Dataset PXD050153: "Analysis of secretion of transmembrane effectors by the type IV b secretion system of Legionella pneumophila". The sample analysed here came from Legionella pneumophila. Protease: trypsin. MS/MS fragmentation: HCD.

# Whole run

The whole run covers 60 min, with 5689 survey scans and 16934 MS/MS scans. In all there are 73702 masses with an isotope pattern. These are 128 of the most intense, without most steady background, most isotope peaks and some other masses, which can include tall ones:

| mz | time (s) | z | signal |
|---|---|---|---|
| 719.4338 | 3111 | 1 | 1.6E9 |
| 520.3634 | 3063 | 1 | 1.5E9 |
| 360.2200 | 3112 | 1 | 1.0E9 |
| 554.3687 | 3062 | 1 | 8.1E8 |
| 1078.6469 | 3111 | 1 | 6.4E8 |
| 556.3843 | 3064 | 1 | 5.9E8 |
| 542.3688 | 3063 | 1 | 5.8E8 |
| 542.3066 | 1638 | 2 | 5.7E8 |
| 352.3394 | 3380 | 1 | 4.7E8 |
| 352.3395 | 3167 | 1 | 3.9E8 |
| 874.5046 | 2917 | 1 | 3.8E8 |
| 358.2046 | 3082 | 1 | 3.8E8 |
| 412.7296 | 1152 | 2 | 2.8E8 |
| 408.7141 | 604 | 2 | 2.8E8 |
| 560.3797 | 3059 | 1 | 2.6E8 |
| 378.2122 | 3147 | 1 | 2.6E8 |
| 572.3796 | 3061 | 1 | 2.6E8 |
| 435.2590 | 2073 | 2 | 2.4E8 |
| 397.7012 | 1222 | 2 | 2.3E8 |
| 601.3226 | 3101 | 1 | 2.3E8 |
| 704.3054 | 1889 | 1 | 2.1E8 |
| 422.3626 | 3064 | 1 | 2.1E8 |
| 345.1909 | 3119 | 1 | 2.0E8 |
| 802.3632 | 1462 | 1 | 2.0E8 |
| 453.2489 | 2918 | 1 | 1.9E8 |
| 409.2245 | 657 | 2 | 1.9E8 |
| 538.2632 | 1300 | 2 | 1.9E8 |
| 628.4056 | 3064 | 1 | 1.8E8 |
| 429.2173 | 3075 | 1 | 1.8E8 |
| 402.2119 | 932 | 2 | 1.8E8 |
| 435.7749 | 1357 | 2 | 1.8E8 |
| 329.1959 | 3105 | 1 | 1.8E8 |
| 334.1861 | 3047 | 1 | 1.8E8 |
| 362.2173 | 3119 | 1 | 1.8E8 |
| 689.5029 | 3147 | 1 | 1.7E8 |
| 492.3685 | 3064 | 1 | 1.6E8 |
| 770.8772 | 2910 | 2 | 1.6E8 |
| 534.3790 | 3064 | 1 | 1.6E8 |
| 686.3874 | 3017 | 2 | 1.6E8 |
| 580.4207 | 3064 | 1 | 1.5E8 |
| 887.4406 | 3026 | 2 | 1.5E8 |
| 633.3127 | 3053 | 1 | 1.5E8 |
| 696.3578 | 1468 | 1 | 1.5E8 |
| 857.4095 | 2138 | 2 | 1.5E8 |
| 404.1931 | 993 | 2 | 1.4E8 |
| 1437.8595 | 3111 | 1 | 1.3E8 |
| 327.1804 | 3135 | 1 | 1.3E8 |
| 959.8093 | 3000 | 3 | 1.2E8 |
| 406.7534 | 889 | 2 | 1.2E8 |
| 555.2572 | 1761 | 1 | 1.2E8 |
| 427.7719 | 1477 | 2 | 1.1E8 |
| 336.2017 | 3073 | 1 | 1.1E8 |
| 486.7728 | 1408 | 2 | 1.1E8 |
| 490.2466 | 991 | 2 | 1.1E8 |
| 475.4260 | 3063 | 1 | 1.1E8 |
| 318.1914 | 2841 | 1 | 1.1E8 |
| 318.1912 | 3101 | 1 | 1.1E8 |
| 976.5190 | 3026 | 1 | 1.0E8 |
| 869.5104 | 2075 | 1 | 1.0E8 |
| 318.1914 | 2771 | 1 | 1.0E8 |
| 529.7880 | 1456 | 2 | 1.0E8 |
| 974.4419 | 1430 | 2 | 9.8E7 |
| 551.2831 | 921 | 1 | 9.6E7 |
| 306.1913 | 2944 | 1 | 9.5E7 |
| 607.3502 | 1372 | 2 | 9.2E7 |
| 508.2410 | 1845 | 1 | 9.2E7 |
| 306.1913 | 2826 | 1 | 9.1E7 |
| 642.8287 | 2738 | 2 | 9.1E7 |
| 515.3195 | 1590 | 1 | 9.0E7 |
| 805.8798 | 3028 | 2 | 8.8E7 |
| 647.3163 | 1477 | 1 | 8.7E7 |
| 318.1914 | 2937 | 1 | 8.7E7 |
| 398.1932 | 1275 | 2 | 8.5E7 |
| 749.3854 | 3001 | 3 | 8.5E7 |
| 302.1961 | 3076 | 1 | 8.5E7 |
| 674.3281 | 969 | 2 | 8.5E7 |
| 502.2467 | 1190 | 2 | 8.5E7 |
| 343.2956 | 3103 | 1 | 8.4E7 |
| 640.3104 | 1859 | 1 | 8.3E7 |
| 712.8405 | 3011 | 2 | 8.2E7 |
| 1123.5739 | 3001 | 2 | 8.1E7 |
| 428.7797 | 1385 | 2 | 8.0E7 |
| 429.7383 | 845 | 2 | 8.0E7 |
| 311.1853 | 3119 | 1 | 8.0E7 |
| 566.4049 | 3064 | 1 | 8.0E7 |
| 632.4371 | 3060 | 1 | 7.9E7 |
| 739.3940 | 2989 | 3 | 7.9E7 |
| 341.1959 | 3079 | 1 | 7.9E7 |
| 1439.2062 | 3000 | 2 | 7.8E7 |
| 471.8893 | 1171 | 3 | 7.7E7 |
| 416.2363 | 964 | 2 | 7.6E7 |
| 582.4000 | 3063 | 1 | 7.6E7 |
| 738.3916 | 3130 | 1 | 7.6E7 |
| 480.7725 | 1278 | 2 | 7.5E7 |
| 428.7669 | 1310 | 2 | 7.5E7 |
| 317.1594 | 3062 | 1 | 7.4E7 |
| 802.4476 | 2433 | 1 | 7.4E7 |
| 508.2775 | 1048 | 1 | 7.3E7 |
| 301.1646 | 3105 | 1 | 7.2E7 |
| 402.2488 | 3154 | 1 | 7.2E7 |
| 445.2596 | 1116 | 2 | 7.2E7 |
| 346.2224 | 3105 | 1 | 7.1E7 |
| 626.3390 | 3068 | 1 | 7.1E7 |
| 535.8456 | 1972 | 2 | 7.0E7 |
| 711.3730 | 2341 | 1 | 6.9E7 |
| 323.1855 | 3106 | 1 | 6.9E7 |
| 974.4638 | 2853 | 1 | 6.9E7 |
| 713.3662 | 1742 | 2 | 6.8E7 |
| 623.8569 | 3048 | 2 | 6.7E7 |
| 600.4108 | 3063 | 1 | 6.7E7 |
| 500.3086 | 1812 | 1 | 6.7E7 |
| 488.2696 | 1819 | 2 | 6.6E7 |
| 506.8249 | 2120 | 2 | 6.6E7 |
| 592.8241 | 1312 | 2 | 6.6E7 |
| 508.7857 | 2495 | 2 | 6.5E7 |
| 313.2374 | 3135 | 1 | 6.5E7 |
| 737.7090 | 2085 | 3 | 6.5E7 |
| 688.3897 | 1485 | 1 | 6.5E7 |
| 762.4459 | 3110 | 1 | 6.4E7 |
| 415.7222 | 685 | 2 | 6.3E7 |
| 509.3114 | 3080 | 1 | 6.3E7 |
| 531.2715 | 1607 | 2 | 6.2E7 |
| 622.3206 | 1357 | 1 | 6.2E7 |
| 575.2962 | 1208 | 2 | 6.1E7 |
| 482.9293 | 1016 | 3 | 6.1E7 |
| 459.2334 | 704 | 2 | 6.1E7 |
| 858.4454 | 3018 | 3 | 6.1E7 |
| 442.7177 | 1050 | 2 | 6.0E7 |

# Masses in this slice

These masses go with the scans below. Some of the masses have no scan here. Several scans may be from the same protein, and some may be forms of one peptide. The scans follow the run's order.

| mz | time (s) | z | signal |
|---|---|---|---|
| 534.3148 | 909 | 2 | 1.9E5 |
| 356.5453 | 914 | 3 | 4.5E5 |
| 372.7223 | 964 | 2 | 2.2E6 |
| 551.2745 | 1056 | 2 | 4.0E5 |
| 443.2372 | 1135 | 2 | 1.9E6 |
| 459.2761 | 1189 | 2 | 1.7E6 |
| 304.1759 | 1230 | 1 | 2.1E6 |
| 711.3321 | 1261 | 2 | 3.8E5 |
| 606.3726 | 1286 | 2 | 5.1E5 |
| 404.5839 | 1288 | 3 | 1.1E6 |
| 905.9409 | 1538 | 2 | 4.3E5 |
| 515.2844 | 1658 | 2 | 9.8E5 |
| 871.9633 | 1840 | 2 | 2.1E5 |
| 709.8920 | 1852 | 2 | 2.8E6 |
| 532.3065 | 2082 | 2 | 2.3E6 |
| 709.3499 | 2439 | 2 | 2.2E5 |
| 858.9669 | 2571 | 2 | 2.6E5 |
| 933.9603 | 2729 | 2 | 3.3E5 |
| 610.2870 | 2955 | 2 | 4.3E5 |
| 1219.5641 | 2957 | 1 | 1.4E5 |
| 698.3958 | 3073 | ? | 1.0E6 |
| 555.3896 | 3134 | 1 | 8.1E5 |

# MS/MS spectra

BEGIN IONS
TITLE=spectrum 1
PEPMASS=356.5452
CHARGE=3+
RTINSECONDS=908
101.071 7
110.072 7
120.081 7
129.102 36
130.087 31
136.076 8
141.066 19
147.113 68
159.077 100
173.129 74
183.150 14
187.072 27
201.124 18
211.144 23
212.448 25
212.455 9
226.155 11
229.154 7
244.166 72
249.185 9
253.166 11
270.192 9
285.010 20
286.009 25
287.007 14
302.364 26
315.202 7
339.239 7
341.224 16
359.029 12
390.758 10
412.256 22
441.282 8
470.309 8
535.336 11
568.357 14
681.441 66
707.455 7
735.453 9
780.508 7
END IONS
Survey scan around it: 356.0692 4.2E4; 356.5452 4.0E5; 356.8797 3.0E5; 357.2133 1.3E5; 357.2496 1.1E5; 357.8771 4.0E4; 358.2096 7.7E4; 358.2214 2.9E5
Fragment assignments: 147.113 y1 +K, 315.202 y3 +PA, 412.256 y4 +P, 568.357 y5 +R, 681.441 y6 +L, 341.224 y6++, 780.508 y7 +V, 390.758 y7++, 441.282 y8++ +T, 187.072 b2 +DA, 129.102 y1-H2O, 130.087 y1-NH3, 201.124 y2-NH3, 159.077 a2, 270.192 LR internal, 470.309 TVLR internal
ID: DATVLRPPAK, 98%

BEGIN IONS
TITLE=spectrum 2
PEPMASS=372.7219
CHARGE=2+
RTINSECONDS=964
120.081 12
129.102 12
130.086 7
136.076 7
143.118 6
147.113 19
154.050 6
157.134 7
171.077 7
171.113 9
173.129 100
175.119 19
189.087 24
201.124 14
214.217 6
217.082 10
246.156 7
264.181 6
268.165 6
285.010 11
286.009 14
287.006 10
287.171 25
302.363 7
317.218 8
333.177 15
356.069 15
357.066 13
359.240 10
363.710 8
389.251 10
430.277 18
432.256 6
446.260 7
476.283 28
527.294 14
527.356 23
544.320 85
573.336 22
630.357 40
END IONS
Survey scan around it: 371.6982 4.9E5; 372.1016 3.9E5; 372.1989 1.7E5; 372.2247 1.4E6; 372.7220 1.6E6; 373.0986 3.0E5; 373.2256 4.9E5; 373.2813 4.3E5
Fragment assignments: 175.119 y1 +R, 246.156 y2 +A, 359.240 y3 +L, 430.277 y4 +A, 544.320 y5 +N, 201.124 b2 +SL, 527.294 y5-NH3, 173.129 a2, 287.171 a3
ID: SLNALAR, 99%

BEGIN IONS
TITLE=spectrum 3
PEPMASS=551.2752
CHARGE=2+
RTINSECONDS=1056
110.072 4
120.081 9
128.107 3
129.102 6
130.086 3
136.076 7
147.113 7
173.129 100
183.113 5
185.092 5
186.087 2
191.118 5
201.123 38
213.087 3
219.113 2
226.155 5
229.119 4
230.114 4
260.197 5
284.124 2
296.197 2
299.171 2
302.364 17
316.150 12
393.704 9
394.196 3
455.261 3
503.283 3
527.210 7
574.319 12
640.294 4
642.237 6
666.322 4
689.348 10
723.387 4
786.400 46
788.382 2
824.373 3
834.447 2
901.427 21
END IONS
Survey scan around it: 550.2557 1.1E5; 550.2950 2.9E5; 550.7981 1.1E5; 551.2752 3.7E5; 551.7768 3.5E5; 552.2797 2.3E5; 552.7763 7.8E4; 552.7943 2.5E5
Fragment assignments: 147.113 y1 +K, 260.197 y2 +I, 503.283 y4 +NE, 574.319 y5 +A, 689.348 y6 +D, 786.400 y7 +P, 393.704 y7++, 901.427 y8 +D, 201.123 b2 +SL, 316.150 b3 +D, 129.102 y1-H2O, 130.086 y1-NH3, 183.113 b2-H2O, 173.129 a2, 185.092 DP-CO internal, 186.087 AN internal, 213.087 DP internal, 229.119 LD internal, 284.124 PDA internal, 527.210 PDANE internal, 640.294 PDANEI internal
ID: SLDPDANEIK, 99%

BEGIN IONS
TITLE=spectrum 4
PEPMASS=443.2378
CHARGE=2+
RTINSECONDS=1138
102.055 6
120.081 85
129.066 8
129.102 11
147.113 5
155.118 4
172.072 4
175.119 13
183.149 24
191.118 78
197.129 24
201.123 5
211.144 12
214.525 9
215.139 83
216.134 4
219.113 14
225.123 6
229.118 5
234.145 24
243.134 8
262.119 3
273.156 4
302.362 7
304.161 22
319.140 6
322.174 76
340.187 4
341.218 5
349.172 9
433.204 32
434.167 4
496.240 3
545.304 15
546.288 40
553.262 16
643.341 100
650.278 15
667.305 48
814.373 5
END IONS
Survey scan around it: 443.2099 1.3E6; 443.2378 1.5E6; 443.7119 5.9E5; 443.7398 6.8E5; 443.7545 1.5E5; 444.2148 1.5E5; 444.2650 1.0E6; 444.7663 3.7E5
Fragment assignments: 175.119 y1 +R, 304.161 y2 +E, 433.204 y3 +E, 546.288 y4 +L, 643.341 y5 +P, 322.174 y5++, 243.134 b2 +EI, 340.187 b3 +P, 225.123 b2-H2O, 102.055 a1, 215.139 a2, 183.149 IP-CO internal, 211.144 IP internal
ID: EIPLEER, 98%

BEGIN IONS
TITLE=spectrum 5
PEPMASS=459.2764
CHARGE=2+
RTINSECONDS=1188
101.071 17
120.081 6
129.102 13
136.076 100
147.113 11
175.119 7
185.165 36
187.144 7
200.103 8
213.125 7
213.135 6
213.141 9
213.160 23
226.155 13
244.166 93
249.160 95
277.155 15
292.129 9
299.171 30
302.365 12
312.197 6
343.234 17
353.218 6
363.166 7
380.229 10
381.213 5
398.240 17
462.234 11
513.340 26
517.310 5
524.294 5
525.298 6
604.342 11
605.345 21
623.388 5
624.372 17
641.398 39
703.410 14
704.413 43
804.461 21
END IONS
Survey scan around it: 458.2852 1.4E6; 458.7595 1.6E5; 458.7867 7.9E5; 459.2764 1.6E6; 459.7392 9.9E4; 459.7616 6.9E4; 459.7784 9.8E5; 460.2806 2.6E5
Fragment assignments: 147.113 y1 +K, 244.166 y2 +P, 343.234 y3 +V, 513.340 y5 +AV, 641.398 y6 +Q, 804.461 y7 +Y, 277.155 b2 +LY, 129.102 y1-H2O, 226.155 y2-H2O, 213.141 y4-NH3++, 624.372 y6-NH3, 249.160 a2, 200.103 QA internal, 292.129 YQ internal, 299.171 QAV internal, 363.166 YQA internal, 398.240 QAVV internal, 462.234 YQAV internal, 101.071 imm Q, 136.076 imm Y
ID: LYQAVVPK, 99%

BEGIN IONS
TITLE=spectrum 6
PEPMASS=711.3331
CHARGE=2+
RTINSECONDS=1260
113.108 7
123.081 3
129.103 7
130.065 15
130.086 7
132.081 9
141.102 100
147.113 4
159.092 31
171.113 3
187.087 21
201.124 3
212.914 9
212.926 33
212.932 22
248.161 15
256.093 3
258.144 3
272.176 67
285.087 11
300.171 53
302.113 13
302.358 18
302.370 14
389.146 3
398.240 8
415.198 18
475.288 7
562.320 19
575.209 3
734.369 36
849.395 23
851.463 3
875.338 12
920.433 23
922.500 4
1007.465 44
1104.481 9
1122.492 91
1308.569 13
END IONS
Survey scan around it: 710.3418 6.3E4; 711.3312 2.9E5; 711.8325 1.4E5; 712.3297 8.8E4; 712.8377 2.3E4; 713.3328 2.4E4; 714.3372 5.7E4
Fragment assignments: 147.113 y1 +K, 248.161 y2 +T, 475.288 y4 +NI, 562.320 y5 +S, 734.369 y7 +GD, 849.395 y8 +D, 920.433 y9 +A, 1007.465 y10 +S, 1122.492 y11 +D, 1308.569 y12 +W, 300.171 b2 +IW, 415.198 b3 +D, 129.103 y1-H2O, 130.086 y1-NH3, 1104.481 y11-H2O, 272.176 a2, 302.113 WD internal, 389.146 WDS internal, 159.092 imm W
ID: IWDSADGDSNITK, 99%

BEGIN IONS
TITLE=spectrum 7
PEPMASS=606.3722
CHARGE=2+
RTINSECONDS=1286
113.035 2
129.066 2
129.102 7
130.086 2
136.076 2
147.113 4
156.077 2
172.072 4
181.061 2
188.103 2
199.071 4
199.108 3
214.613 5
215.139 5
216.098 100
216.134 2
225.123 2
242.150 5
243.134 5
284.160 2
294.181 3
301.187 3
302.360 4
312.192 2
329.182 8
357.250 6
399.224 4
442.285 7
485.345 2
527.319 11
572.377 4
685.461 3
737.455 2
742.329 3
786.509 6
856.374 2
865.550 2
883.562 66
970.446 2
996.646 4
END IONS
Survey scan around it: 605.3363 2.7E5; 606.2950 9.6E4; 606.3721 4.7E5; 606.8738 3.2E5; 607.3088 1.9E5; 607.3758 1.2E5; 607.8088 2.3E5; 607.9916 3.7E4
Fragment assignments: 147.113 y1 +K, 357.250 y3 +PI, 485.345 y4 +K, 572.377 y5 +S, 685.461 y6 +L, 786.509 y7 +T, 883.562 y8 +P, 442.285 y8++, 996.646 y9 +I, 216.098 b2 +TN, 329.182 b3 +I, 129.102 y1-H2O, 130.086 y1-NH3, 865.550 y8-H2O, 199.071 b2-NH3, 188.103 a2, 301.187 a3, 199.108 PT internal, 215.139 TL internal, 216.134 SK internal, 294.181 IPT-H2O internal, 312.192 IPT internal, 399.224 PTLS internal, 527.319 PTLSK internal
ID: TNIPTLSKPIK, 99%

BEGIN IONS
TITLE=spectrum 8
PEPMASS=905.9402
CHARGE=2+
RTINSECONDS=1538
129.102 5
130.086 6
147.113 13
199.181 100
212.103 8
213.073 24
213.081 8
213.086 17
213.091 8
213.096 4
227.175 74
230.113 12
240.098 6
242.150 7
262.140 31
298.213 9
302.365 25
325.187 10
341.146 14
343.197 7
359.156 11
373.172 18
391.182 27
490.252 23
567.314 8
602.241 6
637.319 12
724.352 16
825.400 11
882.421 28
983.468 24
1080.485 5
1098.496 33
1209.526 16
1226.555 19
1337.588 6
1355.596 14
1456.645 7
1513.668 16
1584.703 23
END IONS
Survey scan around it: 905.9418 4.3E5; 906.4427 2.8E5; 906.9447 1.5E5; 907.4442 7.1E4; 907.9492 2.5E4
Fragment assignments: 147.113 y1 +K, 262.140 y2 +D, 391.182 y3 +E, 490.252 y4 +V, 637.319 y5 +F, 724.352 y6 +S, 825.400 y7 +T, 882.421 y8 +G, 983.468 y9 +T, 1098.496 y10 +D, 1226.555 y11 +Q, 1355.596 y12 +E, 1456.645 y13 +T, 1513.668 y14 +G, 1584.703 y15 +A, 227.175 b2 +LI, 298.213 b3 +A, 129.102 y1-H2O, 130.086 y1-NH3, 373.172 y3-H2O, 1080.485 y10-H2O, 1209.526 y11-NH3, 1337.588 y12-H2O, 567.314 b6-H2O, 199.181 a2, 212.103 AGT-H2O internal, 230.113 AGT internal, 242.150 IAG internal, 341.146 TEQ-H2O internal, 343.197 IAGT internal, 359.156 TEQ internal
ID: LIAGTEQDTGTSFVEDK, 99%

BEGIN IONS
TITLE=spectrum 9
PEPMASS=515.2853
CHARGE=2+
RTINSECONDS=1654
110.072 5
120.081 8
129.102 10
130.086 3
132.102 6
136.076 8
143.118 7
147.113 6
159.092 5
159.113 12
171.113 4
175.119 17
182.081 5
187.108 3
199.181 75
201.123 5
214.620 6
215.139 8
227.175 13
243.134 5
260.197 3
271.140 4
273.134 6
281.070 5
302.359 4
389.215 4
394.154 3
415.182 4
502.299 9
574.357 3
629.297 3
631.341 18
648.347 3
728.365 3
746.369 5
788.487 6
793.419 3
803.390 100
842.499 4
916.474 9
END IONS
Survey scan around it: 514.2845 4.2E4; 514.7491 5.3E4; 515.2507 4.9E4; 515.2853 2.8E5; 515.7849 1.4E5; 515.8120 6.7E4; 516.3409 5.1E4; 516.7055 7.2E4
Fragment assignments: 175.119 y1 +R, 389.215 y3 +VD, 502.299 y4 +L, 631.341 y5 +E, 746.369 y6 +D, 803.390 y7 +G, 916.474 y8 +I, 227.175 b2 +LI, 728.365 y6-H2O, 199.181 a2, 143.118 IG-CO internal, 171.113 IG internal, 215.139 EL-CO internal, 243.134 EL internal, 415.182 IGDE internal
ID: LIGDELVDR, 99%

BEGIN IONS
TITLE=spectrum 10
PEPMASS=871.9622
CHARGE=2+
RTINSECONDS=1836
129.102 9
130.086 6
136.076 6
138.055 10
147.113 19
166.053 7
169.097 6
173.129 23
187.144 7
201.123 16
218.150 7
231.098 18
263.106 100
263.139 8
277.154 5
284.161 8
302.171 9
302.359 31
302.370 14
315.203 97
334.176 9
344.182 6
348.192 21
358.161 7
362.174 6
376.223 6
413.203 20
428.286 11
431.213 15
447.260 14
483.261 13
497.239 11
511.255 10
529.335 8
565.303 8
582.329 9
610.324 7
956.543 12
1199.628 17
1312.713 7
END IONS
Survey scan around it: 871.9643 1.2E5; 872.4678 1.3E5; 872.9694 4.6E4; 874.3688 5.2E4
Fragment assignments: 147.113 y1 +K, 218.150 y2 +A, 315.203 y3 +P, 428.286 y4 +I, 529.335 y5 +T, 956.543 y9, 1199.628 y11 +DQ, 1312.713 y12 +I, 201.123 b2 +SI, 302.171 b3 +T, 431.213 b4 +E, 129.102 y1-H2O, 130.086 y1-NH3, 284.161 b3-H2O, 413.203 b4-H2O, 173.129 a2, 169.097 PA internal, 231.098 TE internal, 344.182 ITE internal, 358.161 EID internal
ID: SITEIDQGEQITIPAK, 99%

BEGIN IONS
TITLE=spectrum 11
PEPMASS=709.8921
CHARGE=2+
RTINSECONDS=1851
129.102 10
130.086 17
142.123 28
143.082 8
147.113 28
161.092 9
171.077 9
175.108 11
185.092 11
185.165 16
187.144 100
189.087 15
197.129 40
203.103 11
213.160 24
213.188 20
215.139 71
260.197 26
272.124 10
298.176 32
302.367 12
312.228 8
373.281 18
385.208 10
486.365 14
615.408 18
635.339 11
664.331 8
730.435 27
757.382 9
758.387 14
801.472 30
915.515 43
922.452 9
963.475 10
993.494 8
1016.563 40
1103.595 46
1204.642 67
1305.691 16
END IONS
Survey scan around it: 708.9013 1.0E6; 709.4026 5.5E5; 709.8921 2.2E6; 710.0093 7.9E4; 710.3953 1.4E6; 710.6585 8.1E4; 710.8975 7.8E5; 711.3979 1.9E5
Fragment assignments: 147.113 y1 +K, 260.197 y2 +L, 373.281 y3 +L, 486.365 y4 +L, 615.408 y5 +E, 730.435 y6 +D, 801.472 y7 +A, 915.515 y8 +N, 1016.563 y9 +T, 1103.595 y10 +S, 1204.642 y11 +T, 1305.691 y12 +T, 215.139 b2 +IT, 129.102 y1-H2O, 130.086 y1-NH3, 197.129 b2-H2O, 298.176 b3-H2O, 385.208 b4-H2O, 187.144 a2, 161.092 TS-CO internal, 171.077 TS-H2O internal, 175.108 TT-CO internal, 185.092 TT-H2O internal, 189.087 TS internal, 203.103 TT internal
ID: ITTSTNADELLLK, 99%

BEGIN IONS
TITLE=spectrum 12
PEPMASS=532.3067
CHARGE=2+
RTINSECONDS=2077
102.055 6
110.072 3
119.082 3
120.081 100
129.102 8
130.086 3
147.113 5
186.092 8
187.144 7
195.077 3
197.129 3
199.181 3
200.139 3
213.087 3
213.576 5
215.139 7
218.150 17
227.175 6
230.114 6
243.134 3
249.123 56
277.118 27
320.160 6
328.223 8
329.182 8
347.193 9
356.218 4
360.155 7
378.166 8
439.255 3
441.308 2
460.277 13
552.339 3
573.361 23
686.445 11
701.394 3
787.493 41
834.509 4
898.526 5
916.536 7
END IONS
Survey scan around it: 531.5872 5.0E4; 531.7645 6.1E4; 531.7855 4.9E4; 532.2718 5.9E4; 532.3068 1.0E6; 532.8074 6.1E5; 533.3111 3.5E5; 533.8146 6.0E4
Fragment assignments: 147.113 y1 +K, 218.150 y2 +A, 347.193 y3 +E, 460.277 y4 +L, 573.361 y5 +L, 686.445 y6 +I, 787.493 y7 +T, 916.536 y8 +E, 277.118 b2 +FE, 378.166 b3 +T, 129.102 y1-H2O, 130.086 y1-NH3, 200.139 y2-H2O, 329.182 y3-H2O, 898.526 y8-H2O, 360.155 b3-H2O, 249.123 a2, 187.144 TI-CO internal, 197.129 TI-H2O internal, 199.181 IL-CO internal, 215.139 TI internal, 227.175 IL internal, 243.134 LE internal, 328.223 TIL internal, 356.218 LLE internal, 441.308 TILL internal, 102.055 imm E, 120.081 imm F
ID: FETILLEAK, 99%

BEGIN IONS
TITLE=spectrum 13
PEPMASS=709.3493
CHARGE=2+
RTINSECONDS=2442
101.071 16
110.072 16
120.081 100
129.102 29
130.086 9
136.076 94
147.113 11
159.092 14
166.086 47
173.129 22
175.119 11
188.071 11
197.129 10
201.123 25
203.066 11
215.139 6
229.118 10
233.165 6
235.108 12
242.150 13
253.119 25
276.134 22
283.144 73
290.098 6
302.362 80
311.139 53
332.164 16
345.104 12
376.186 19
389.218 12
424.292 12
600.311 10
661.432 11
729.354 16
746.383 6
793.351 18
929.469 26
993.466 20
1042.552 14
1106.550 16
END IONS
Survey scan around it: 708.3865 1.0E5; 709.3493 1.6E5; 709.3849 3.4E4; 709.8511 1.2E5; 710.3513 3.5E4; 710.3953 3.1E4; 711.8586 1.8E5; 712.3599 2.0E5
Fragment assignments: no ion series assigned
ID: none found

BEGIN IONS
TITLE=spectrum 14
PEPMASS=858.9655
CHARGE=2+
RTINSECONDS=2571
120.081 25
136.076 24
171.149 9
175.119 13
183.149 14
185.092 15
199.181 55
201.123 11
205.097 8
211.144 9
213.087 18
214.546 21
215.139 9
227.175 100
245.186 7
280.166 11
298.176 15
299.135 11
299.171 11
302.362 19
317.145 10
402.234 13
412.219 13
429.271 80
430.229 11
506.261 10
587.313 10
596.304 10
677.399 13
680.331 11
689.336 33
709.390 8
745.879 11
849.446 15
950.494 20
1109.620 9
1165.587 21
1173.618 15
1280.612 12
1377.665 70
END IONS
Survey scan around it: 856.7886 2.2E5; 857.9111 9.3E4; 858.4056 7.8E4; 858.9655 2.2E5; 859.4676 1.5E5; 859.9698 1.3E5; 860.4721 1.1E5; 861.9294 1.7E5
Fragment assignments: 175.119 y1 +R, 677.399 y5, 849.446 y7 +GD, 950.494 y8 +T, 1165.587 y10 +SQ, 1280.612 y11 +D, 1377.665 y12 +P, 689.336 y12++, 745.879 y13++ +I, 227.175 b2 +II, 680.331 y12-H2O++, 199.181 a2, 183.149 IP-CO internal, 185.092 PD-CO internal, 211.144 IP internal, 213.087 PD internal, 299.135 SQT-H2O internal, 317.145 SQT internal, 120.081 imm F
ID: IIIPDSQTGDLFLER, 99%

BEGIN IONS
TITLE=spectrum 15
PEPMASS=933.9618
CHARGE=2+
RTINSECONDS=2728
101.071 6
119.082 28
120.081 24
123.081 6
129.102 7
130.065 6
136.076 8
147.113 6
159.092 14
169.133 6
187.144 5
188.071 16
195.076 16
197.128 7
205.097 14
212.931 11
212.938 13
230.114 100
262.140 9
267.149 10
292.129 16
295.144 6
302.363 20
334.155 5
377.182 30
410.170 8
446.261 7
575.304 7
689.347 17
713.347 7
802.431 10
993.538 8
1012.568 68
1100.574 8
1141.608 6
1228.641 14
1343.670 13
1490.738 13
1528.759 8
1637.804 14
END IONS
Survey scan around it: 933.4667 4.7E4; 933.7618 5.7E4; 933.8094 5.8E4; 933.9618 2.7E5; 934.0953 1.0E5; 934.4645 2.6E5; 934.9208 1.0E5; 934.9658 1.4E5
Fragment assignments: 147.113 y1 +K, 262.140 y2 +D, 446.261 y4 +AL, 575.304 y5 +E, 689.347 y6 +N, 802.431 y7 +L, 1012.568 y9 +PL, 1141.608 y10 +E, 1228.641 y11 +S, 1343.670 y12 +D, 1490.738 y13 +F, 1637.804 y14 +F, 230.114 b2 +TQ, 377.182 b3 +F, 129.102 y1-H2O, 267.149 FF-CO internal, 295.144 FF internal, 410.170 FFD internal, 101.071 imm Q, 120.081 imm F
ID: TQFFDSEPLLNEALDK, 99%

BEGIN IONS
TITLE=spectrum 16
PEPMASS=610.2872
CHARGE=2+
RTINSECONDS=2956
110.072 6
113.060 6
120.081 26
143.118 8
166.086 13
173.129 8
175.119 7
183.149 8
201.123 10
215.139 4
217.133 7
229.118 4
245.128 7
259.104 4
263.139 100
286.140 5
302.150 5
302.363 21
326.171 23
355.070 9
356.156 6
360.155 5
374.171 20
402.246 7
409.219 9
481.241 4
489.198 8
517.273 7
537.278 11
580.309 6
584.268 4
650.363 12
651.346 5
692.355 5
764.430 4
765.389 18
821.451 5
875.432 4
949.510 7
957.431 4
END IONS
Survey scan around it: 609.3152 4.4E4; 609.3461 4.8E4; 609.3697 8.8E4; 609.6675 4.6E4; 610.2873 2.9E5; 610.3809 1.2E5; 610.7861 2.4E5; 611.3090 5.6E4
Fragment assignments: 166.086 y1 +F, 263.139 y2 +P, 259.104 b3 +GSN, 356.156 b4 +P, 584.268 b6 +ID, 957.431 b9 +PFE, 245.128 y2-H2O, 374.171 y3-H2O, 201.123 ID-CO internal, 229.118 ID internal, 326.171 PID internal, 360.155 DPF internal, 489.198 DPFE internal, 120.081 imm F
ID: GSNPIDPFEPF, 99%

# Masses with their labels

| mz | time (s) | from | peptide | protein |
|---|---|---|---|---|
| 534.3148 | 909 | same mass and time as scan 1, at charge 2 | DATVLRPPAK | VacJ family lipoprotein (A0AAP3MBS4) |
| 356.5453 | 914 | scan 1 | DATVLRPPAK | VacJ family lipoprotein (A0AAP3MBS4) |
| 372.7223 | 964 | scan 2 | SLNALAR | Amino acid permease (A0A2S6F231) |
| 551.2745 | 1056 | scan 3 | SLDPDANEIK | Uncharacterized protein (Q5ZXT9) |
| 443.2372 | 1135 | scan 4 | EIPLEER | Outer-membrane lipoprotein LolB (Q5ZY27) |
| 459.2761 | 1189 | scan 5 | LYQAVVPK | VacJ family lipoprotein (A0AAP3MBS4) |
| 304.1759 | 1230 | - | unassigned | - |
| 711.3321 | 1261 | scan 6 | IWDSADGDSNITK | Uncharacterized protein (Q5ZXT9) |
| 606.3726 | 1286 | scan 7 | TNIPTLSKPIK | Amino acid permease (A0A2S6F231) |
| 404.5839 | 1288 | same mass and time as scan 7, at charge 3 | TNIPTLSKPIK | Amino acid permease (A0A2S6F231) |
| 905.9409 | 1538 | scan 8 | LIAGTEQDTGTSFVEDK | VacJ family lipoprotein (A0AAP3MBS4) |
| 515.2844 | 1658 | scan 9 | LIGDELVDR | Uncharacterized protein (Q5ZXT9) |
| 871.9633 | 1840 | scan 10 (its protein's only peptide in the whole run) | SITEIDQGEQITIPAK | lpp2857 (rests on one peptide) |
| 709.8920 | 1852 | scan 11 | ITTSTNADELLLK | Outer-membrane lipoprotein LolB (Q5ZY27) |
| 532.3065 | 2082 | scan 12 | FETILLEAK | Sulfate transporter (A0A378K3R2) |
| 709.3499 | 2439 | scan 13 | unassigned | - |
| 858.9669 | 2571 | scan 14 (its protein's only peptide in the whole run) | IIIPDSQTGDLFLER | astD (rests on one peptide) |
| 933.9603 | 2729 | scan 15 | TQFFDSEPLLNEALDK | VacJ family lipoprotein (A0AAP3MBS4) |
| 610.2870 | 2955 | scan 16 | GSNPIDPFEPF | VacJ family lipoprotein (A0AAP3MBS4) |
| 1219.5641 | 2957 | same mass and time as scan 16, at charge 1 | GSNPIDPFEPF | VacJ family lipoprotein (A0AAP3MBS4) |
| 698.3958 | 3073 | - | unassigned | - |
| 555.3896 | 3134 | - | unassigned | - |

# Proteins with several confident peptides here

- Scans 1, 5, 8, 15 and 16: 5 peptides of VacJ family lipoprotein (JBJ86_07715, A0AAP3MBS4). These scans cover residues 23-33, 45-62, 190-205 and 220-236 of its 260 residues.
- Scans 2 and 7: 2 peptides of Amino acid permease (C3928_05560, A0A2S6F231). These scans cover residues 3-13 and 319-325 of its 487 residues.
- Scans 3, 6 and 9: 3 peptides of Uncharacterized protein (lpg0642, Q5ZXT9). These scans cover residues 115-123, 218-227 and 422-434 of its 524 residues.
- Scans 4 and 11: 2 peptides of Outer-membrane lipoprotein LolB (lpg0547, Q5ZY27). These scans cover residues 32-38 and 107-119 of its 199 residues.